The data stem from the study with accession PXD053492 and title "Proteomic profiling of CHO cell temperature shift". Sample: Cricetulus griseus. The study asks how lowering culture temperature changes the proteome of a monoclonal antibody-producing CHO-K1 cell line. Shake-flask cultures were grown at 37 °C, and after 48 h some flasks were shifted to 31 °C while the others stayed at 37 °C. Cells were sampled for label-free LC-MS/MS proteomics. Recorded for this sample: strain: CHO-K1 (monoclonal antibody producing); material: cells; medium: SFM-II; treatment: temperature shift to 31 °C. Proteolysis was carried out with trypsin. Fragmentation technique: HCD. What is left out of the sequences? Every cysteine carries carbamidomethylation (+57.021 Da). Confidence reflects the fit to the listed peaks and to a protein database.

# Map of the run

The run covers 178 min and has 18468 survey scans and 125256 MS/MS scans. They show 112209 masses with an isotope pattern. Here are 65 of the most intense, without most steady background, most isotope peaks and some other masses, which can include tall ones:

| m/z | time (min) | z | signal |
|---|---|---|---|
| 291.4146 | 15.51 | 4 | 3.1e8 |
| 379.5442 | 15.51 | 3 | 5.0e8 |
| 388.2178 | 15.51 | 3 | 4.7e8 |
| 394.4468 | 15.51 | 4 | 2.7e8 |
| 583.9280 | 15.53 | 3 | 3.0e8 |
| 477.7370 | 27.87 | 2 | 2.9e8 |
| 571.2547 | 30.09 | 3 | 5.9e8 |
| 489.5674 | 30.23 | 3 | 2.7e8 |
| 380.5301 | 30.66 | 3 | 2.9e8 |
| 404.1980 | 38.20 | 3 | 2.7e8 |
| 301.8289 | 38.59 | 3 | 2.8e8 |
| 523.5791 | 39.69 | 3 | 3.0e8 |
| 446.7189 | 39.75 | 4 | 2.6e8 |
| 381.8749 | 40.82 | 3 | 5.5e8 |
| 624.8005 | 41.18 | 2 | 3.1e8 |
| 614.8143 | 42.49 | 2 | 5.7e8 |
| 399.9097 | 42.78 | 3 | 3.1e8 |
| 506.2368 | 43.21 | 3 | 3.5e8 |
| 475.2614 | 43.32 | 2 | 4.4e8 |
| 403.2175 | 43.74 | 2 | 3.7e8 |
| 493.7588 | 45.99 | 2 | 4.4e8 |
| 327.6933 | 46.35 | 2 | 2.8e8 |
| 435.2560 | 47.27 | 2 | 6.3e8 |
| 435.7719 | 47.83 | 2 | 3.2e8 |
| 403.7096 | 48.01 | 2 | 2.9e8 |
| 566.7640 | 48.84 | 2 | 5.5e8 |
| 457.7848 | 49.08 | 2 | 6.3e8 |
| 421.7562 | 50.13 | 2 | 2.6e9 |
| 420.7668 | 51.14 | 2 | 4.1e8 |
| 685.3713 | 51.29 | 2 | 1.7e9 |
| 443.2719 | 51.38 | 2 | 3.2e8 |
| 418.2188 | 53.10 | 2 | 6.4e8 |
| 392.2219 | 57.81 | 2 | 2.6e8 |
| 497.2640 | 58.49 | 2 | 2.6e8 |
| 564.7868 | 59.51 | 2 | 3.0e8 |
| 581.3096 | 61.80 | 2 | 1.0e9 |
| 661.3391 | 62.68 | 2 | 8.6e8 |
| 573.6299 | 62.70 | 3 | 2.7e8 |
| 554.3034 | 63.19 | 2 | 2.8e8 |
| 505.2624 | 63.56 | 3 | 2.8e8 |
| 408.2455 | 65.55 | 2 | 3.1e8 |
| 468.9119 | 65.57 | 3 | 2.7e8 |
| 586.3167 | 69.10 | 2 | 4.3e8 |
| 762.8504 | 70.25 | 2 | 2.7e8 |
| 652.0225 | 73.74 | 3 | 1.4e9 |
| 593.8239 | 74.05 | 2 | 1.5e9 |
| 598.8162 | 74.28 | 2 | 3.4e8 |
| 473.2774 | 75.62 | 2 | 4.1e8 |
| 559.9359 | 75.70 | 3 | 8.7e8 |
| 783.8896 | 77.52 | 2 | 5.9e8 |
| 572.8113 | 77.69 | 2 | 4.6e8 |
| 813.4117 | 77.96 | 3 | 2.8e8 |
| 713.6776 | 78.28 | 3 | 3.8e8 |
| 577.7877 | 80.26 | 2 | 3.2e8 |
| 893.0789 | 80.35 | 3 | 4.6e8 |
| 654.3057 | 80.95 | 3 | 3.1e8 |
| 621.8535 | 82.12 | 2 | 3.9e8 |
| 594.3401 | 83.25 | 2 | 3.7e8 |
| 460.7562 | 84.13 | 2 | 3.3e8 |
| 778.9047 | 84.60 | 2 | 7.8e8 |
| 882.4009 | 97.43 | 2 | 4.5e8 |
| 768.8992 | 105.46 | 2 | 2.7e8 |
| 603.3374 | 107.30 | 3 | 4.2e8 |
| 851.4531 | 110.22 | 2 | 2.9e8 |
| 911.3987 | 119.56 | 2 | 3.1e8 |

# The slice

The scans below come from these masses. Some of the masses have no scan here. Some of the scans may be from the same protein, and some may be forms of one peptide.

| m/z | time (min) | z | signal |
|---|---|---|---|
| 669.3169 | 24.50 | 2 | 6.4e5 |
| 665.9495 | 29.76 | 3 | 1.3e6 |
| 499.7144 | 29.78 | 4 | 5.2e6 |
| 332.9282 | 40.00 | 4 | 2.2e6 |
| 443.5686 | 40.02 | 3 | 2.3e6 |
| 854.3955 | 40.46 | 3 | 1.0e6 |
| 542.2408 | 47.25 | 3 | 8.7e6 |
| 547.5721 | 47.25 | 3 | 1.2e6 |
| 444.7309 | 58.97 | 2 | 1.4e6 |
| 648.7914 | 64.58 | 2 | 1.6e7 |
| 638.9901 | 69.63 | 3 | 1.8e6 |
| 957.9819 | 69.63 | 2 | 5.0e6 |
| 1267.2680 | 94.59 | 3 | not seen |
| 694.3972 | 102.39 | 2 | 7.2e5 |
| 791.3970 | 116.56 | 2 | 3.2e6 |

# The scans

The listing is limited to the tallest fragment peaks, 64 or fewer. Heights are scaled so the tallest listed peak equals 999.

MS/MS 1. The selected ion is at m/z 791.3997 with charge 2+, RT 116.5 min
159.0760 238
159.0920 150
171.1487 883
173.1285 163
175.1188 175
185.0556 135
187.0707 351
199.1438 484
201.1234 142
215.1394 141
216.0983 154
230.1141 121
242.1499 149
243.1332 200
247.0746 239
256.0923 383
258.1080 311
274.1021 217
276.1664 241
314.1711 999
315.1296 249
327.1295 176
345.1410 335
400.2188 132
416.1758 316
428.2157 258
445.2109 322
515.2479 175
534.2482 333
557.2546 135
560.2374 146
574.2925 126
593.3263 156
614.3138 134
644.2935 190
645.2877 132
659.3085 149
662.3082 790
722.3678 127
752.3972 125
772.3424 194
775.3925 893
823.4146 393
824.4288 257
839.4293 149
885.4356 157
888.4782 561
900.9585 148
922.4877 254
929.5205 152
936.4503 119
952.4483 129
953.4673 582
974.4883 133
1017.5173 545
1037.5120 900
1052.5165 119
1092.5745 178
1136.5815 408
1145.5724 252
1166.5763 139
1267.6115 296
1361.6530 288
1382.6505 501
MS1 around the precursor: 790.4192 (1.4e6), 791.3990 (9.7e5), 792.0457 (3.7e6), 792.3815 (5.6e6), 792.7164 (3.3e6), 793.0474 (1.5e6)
Sequence: no confident match
A peptide near this m/z would explain some peaks: DAAGLESQLQDTQELLQEETR, charge 3, m/z 792.04; its peaks: y1 175.1188, b2 187.0707, b3 258.1080, y2 276.1664, b4 315.1296, b5 428.2157, y4 534.2482, b6 557.2546, y5 662.3082, b8 772.3424, y6 775.3925, b9 885.4356, y7 888.4782, y8 1017.5173, y9 1145.5724, y11 1361.6530

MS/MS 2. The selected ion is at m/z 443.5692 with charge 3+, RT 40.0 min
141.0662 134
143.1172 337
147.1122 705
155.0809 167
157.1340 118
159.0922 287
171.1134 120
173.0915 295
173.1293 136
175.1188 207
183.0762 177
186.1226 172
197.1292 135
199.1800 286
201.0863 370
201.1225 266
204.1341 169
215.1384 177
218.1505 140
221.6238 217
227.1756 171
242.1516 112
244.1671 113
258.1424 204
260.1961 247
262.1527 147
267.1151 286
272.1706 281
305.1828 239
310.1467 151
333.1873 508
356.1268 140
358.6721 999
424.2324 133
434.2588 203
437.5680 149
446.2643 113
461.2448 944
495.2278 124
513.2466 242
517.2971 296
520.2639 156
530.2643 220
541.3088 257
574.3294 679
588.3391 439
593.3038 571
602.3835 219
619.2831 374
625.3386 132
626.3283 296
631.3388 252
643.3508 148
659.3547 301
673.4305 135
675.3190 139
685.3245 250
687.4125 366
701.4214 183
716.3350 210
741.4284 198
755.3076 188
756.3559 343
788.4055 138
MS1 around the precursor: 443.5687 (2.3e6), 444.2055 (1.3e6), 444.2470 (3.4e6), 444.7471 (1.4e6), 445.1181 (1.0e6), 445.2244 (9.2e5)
Sequence: SGKWESLVHTGK
Reliability: 0.99
Peak labels:
ion	m/z
y1	147.1122
imm(W)	159.0922
y2-H2O	186.1226
y2	204.1341
y4 2+	221.6238
y5-H2O 2+	262.1527
y3	305.1828
y4-H2O	424.2324
precursor-H2O 3+	437.5680
y9-NH3 2+	520.2639
y5	541.3088
b6	675.3190
y7	741.4284
b7	788.4055

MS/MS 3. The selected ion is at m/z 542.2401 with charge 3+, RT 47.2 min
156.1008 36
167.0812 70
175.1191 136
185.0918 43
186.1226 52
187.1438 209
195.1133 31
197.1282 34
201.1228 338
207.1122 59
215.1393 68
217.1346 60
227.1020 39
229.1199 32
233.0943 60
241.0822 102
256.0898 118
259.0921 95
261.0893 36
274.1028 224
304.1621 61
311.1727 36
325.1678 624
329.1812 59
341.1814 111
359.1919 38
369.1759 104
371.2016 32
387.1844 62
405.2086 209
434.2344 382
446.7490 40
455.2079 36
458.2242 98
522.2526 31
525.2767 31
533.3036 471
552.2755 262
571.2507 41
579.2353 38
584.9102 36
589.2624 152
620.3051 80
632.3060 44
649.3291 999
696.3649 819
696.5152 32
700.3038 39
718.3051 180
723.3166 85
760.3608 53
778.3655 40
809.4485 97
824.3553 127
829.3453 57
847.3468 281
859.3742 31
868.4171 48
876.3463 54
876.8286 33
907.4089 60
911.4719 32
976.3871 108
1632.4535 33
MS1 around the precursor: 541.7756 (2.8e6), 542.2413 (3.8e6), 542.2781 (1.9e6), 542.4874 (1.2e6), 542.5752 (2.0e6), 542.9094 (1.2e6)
Sequence: KAEEMEEEPFTER
Reliability: 0.99
Peak labels:
ion	m/z
y1	175.1191
int EP	227.1020
int EM-CO	233.0943
int EE-H2O	241.0822
int EE	259.0921
int EM	261.0893
y2	304.1621
b3-H2O	311.1727
y5 2+	325.1678
b3	329.1812
y3	405.2086
b4	458.2242
y4	552.2755
b5-H2O	571.2507
b5	589.2624
y5-NH3	632.3060
y5	649.3291
b6	718.3051
y6-H2O	760.3608
y6	778.3655
b7-H2O	829.3453
b7	847.3468
y7	907.4089
b8	976.3871
Probably mixed in: GDTLYVGTTR, charge 2, m/z 541.77; its peaks: b3 274.1028, b4 387.1844, y4 434.2344, y5 533.3036, y6 696.3649, y7 809.4485

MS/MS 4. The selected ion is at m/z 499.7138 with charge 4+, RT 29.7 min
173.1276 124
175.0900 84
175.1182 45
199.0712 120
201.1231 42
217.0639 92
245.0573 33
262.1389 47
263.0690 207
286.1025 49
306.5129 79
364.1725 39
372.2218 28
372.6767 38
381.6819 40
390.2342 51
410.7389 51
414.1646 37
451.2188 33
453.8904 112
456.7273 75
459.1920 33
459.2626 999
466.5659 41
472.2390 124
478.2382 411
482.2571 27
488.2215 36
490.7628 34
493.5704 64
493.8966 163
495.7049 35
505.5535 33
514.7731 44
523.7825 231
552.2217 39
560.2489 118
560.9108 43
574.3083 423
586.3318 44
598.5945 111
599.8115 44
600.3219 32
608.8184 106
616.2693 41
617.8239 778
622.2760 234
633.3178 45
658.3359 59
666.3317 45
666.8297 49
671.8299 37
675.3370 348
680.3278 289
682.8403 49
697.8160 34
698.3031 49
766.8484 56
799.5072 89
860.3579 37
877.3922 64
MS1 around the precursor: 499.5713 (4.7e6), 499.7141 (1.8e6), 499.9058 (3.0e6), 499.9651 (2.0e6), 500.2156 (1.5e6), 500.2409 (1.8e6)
Sequence: MADFHKEEMDEQDKDK
Reliability: 0.90
Peak labels:
ion	m/z
a2	175.0900
y2	262.1389
y3-H2O	372.2218
y6-H2O 2+	372.6767
y6 2+	381.6819
y3	390.2342
y8-H2O 2+	495.7049
y13 3+	560.2489
y14 3+	598.5945
y15 3+	622.2760
y5	633.3178
y11 2+	697.8160
y7-NH3	860.3579
y7	877.3922

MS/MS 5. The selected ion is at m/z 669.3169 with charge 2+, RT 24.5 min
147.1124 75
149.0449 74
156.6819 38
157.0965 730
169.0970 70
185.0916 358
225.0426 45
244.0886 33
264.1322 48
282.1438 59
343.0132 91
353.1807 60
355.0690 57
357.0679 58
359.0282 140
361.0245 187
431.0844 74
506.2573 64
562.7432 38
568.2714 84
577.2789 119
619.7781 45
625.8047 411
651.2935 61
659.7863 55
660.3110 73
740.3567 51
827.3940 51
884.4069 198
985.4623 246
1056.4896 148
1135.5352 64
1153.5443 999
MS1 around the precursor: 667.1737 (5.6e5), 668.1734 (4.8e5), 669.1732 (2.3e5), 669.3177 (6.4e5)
Sequence: SPPATGSAYGSSQK
Reliability: 0.99
Peak labels:
ion	m/z
y1	147.1124
a2	157.0965
int PA	169.0970
b2	185.0916
b3-H2O	264.1322
b3	282.1438
b4	353.1807
y5	506.2573
y12-H2O 2+	568.2714
y12 2+	577.2789
y13 2+	625.8047
precursor-H2O 2+	660.3110
y7	740.3567
y8	827.3940
y9	884.4069
y10	985.4623
y11	1056.4896
y12-H2O	1135.5352
y12	1153.5443

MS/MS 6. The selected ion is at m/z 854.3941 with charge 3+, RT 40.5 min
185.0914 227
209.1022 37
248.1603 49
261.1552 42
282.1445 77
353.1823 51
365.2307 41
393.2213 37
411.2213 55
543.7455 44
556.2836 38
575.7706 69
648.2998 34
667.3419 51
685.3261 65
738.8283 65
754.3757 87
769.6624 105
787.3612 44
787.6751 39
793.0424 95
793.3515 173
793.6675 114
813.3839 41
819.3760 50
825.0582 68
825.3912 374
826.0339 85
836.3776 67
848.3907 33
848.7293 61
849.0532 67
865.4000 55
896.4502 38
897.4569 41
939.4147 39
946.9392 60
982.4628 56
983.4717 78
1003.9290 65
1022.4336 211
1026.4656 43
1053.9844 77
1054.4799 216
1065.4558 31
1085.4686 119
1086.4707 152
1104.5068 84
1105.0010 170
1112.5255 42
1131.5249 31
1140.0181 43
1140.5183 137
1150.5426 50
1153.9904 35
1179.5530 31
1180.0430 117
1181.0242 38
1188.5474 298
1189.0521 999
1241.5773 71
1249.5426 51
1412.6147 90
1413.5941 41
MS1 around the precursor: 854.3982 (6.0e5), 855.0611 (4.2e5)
Compared with scan 5, the neutral mass is about 1223.54 Da heavier. Recurring here: that scan's b2, b3 and b4. Moved by the same mass, divided by the ion's charge: scan 5's y12 2+ to 1189.0521 (y25 2+ here).
Sequence: SPPATGSAYGSSQ[Deamidated]KEESAASGGAAYTK
Reliability: 0.95
Peak labels:
ion	m/z
b2	185.0914
y2	248.1603
b3	282.1445
b4	353.1823
y3	411.2213
y7	667.3419
y14 2+	685.3261
y8	754.3757
precursor-H2O 3+	848.3907
precursor-NH3 3+	848.7293
y18 2+	865.4000
y10	896.4502
y10 M+1	897.4569
b20-NH3 2+	939.4147
y19 2+	946.9392
y20 2+	982.4628
y11	983.4717
y22 2+	1054.4799
y23 2+	1105.0010
y12	1112.5255
y24-H2O 2+	1131.5249
y24 2+	1140.5183
y25-H2O 2+	1180.0430
y25 2+	1189.0521
y13	1241.5773

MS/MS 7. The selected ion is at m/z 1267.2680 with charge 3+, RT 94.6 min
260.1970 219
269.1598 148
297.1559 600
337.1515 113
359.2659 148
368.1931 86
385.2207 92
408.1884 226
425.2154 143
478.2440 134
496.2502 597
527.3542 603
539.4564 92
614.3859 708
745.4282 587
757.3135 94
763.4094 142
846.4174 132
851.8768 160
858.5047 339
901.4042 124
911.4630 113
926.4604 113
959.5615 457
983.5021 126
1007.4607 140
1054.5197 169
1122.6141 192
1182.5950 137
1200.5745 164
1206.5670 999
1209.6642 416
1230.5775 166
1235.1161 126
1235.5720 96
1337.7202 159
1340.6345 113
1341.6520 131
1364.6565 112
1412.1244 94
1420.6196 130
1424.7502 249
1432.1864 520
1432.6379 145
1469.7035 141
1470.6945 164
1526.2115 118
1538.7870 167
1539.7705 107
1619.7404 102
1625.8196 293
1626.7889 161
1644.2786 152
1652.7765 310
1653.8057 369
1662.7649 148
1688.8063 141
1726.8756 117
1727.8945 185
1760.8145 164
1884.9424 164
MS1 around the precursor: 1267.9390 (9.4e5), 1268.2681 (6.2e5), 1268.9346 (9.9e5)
Sequence: AQPGAAPGLYQQSAEGSSSQGTTSNSQSYTIMSPAVLK
Reliability: 0.99
Peak labels:
ion	m/z
y2	260.1970
a3	269.1598
b3	297.1559
b4-NH3	337.1515
y3	359.2659
b5-NH3	408.1884
b5	425.2154
b6-H2O	478.2440
b6	496.2502
y5	527.3542
y6	614.3859
y7	745.4282
b9	763.4094
y8	858.5047
b10	926.4604
y9	959.5615
b11	1054.5197
y10	1122.6141
b12	1182.5950
y11	1209.6642
y24 2+	1230.5775
y12	1337.7202
y27-H2O 2+	1364.6565
y13	1424.7502
b15	1469.7035
b15 M+1	1470.6945
y14	1538.7870
y15	1625.8196
y32-NH3 2+	1644.2786
y32 2+	1652.7765
y16	1726.8756
y18	1884.9424

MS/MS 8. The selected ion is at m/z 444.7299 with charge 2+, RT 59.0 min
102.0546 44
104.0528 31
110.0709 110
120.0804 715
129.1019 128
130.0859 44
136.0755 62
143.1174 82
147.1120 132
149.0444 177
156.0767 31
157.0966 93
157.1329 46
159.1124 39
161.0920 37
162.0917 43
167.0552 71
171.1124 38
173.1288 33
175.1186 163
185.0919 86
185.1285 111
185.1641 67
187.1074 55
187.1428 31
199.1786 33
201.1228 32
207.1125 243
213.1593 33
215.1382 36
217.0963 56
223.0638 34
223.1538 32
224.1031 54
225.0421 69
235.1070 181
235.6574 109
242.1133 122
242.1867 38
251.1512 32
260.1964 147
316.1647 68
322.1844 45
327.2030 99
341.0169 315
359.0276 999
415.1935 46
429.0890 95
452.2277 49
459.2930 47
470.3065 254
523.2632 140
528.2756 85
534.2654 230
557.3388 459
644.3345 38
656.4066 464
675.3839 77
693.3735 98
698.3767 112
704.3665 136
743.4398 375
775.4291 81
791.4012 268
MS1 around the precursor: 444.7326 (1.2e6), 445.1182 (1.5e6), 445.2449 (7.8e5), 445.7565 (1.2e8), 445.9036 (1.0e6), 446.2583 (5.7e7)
Sequence: PSGIPDFR
Reliability: 0.99
Peak labels:
ion	m/z
imm(F)	120.0804
a2	157.0966
y1	175.1186
b2	185.0919
b3-H2O	224.1031
b3	242.1133
y2	322.1844
y4	534.2654
y6	704.3665
y7	791.4012

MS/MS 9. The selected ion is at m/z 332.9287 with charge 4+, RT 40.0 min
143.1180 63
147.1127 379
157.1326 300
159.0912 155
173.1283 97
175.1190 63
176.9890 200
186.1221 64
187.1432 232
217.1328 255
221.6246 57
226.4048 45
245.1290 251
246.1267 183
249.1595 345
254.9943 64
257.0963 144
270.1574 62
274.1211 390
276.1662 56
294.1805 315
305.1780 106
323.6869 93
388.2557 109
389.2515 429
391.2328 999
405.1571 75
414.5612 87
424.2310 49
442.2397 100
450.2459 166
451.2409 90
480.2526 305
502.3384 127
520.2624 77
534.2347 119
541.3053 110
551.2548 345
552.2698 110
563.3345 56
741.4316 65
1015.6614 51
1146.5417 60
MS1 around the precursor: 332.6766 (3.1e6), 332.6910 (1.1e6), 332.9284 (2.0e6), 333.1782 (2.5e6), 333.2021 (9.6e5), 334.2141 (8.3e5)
Same neutral mass as scan 2, in a different charge state and at about the same time. The peaks in common include scan 2's y1, y3, y4 2+, y5 and y7.
Sequence: SGKWESLVHTGK
Reliability: 0.99
Peak labels:
ion	m/z
y1	147.1127
imm(W)	159.0912
y2-H2O	186.1221
y4 2+	221.6246
y3	305.1780
y11 3+	414.5612
y4-H2O	424.2310
y4	442.2397
y9-NH3 2+	520.2624
y5	541.3053
y7	741.4316

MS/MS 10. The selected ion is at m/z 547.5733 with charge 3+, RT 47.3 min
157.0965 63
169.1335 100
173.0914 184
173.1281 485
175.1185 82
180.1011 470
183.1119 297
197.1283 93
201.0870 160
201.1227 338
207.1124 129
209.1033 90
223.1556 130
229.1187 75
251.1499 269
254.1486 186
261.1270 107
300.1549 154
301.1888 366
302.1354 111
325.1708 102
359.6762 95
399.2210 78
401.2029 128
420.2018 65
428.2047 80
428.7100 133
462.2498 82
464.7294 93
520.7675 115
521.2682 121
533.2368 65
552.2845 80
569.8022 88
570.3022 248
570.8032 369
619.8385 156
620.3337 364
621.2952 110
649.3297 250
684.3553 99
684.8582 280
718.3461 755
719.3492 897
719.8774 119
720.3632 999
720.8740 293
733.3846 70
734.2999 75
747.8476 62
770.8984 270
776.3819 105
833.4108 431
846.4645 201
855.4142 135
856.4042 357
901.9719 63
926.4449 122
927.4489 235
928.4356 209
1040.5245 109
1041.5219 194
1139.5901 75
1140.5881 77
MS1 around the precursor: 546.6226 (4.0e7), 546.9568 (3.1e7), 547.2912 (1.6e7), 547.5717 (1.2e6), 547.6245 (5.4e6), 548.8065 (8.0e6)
Against scan 3, this peptide measures about 16.00 Da heavier. Shared peaks include that scan's y1, y4, y5 and y5 2+. Moved by the same mass: scan 3's b6 to 734.2999.
Sequence: KAEEM[Oxidation]EEEPFTER
Reliability: 0.90
Peak labels:
ion	m/z
y1	175.1185
b2-NH3	183.1119
a3	301.1888
y5 2+	325.1708
y4	552.2845
y5	649.3297
b6	734.2999
Probably mixed in: VTAEVVLAHPGGGSTSR, charge 3, m/z 546.62; its peaks: b2 201.1227, b4 401.2029, y7 621.2952, y8 718.3461, y10 926.4449

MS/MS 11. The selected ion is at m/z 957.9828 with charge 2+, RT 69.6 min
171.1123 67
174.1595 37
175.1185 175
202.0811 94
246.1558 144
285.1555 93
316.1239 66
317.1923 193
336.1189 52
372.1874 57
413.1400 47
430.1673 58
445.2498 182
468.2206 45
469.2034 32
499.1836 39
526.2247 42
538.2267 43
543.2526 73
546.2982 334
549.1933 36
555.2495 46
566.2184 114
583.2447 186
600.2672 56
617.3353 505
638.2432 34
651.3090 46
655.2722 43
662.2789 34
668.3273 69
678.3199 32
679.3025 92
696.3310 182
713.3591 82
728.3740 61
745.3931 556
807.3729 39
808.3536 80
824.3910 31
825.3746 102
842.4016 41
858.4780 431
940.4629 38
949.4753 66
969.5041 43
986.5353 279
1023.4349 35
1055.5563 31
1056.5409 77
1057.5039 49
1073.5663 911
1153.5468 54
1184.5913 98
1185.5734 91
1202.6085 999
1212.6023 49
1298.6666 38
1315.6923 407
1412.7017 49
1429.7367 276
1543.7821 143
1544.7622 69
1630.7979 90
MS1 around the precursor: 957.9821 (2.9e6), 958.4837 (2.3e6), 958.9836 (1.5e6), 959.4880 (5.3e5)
Sequence: GINSNNLESQLQATQAAR
Reliability: 0.99
Peak labels:
ion	m/z
b2	171.1123
y1	175.1185
int NS	202.0811
y2	246.1558
b3	285.1555
int NSN	316.1239
y3	317.1923
b4	372.1874
int NSNN	430.1673
y4	445.2498
b5-H2O	468.2206
b5-NH3	469.2034
y5	546.2982
b6-NH3	583.2447
b6	600.2672
y6	617.3353
b7-NH3	696.3310
b7	713.3591
y7-NH3	728.3740
y7	745.3931
b8-H2O	824.3910
b8-NH3	825.3746
b8	842.4016
y8	858.4780
precursor-NH3 2+	949.4753
y9-NH3	969.5041
y9	986.5353
y10-H2O	1055.5563
y10-NH3	1056.5409
y10	1073.5663
b11-NH3	1153.5468
y11-H2O	1184.5913
y11-NH3	1185.5734
y11	1202.6085
y12-NH3	1298.6666
y12	1315.6923
y13-NH3	1412.7017
y13	1429.7367
y14	1543.7821
y15	1630.7979

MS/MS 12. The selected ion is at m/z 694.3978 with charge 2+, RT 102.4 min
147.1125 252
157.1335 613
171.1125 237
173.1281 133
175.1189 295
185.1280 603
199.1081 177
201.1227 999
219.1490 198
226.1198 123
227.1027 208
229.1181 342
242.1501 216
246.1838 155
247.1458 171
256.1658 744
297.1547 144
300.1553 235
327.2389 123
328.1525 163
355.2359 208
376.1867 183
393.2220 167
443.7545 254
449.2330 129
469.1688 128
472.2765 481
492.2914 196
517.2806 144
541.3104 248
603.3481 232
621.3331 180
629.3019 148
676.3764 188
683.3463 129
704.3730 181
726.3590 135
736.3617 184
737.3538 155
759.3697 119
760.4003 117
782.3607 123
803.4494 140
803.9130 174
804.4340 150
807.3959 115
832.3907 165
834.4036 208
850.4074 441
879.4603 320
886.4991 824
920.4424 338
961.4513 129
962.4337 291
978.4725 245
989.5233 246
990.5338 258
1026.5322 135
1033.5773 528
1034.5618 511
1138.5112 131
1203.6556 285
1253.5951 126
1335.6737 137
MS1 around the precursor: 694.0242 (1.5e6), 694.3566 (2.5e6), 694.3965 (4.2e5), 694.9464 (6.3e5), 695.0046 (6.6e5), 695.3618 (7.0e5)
Sequence: ALAVFPNLLTNSK
Reliability: 0.99
Peak labels:
ion	m/z
y1	147.1125
a2	157.1335
b2	185.1280
b3	256.1658
a4	327.2389
b4	355.2359
y8 2+	443.7545
y4	449.2330
y9 2+	517.2806
y8	886.4991
y9	1033.5773
y11	1203.6556

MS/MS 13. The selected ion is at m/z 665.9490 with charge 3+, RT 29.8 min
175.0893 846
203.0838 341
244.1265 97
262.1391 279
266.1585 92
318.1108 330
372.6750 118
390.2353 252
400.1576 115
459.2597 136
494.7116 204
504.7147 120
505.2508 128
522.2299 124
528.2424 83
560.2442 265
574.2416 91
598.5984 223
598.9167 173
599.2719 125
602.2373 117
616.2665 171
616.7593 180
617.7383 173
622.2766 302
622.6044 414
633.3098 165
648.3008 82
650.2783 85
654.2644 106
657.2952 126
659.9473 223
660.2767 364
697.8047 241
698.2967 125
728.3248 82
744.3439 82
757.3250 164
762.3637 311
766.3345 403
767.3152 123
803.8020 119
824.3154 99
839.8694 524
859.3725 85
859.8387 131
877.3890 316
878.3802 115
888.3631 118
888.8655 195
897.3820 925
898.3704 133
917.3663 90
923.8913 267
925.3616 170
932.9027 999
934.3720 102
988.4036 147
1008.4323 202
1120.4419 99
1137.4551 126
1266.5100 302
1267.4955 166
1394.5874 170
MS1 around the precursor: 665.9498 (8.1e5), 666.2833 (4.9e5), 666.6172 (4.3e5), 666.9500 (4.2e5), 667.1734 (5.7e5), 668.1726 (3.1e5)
Same neutral mass as scan 4, at another charge and at about the same time. Shared peaks include scan 4's y2, y3, y5, y7 and y11 2+.
Sequence: MADFHKEEMDEQDKDK
Reliability: 0.99
Peak labels:
ion	m/z
a2	175.0893
b2	203.0838
y2-H2O	244.1265
y2	262.1391
int HK	266.1585
b3	318.1108
y6-H2O 2+	372.6750
y3	390.2353
int DFH	400.1576
b8 2+	494.7116
y8 2+	504.7147
b9 2+	560.2442
a5	574.2416
b5	602.2373
b10 2+	617.7383
y5	633.3098
precursor-H2O 3+	659.9473
precursor-NH3 3+	660.2767
y11 2+	697.8047
y6-H2O	744.3439
y12-H2O 2+	757.3250
y6	762.3637
y12 2+	766.3345
b13 2+	803.8020
y13 2+	839.8694
b7	859.3725
y7	877.3890
y14-H2O 2+	888.3631
y14-NH3 2+	888.8655
y14 2+	897.3820
y15-H2O 2+	923.8913
b15 2+	925.3616
y15 2+	932.9027
b8	988.4036
y8	1008.4323
y9-NH3	1120.4419
y9	1137.4551
y10	1266.5100
y11	1394.5874

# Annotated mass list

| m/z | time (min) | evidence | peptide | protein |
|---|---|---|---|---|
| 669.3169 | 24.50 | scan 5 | SPPATGSAYGSSQK | Thrap3 |
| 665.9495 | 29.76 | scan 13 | MADFHKEEMDEQDKDK | Thrap3 |
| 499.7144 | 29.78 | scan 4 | MADFHKEEMDEQDKDK | Thrap3 |
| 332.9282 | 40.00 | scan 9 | SGKWESLVHTGK | Thrap3 |
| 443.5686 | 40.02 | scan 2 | SGKWESLVHTGK | Thrap3 |
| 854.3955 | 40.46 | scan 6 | SPPATGSAYGSSQ[Deamidated]KEESAASGGAAYTK | Thrap3 |
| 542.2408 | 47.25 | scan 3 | KAEEMEEEPFTER | Thrap3 |
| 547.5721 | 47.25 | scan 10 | KAEEM[Oxidation]EEEPFTER | Thrap3 |
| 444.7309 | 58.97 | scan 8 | PSGIPDFR | Sirt3 |
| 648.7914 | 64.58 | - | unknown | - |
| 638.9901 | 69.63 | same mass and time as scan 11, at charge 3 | GINSNNLESQLQATQAAR | Kpna2 |
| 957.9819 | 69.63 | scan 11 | GINSNNLESQLQATQAAR | Kpna2 |
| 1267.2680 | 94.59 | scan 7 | AQPGAAPGLYQQSAEGSSSQGTTSNSQSYTIMSPAVLK | Rbm10 |
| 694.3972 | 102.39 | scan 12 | ALAVFPNLLTNSK | Kpna2 |
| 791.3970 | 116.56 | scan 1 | unknown | - |

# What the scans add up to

- Scans 2, 3, 4, 5, 6, 9, 10 and 13: 5 peptides of Thyroid hormone receptor-associated protein 3 (Thrap3, A0A8C2LF43). These scans cover residues 320-346, 419-434, 466-477 and 482-494 of its 952 residues.
- Scans 11 and 12: 2 peptides of Importin subunit alpha (Kpna2, G3HCT1). These scans cover residues 84-101 and 336-348 of its 529 residues.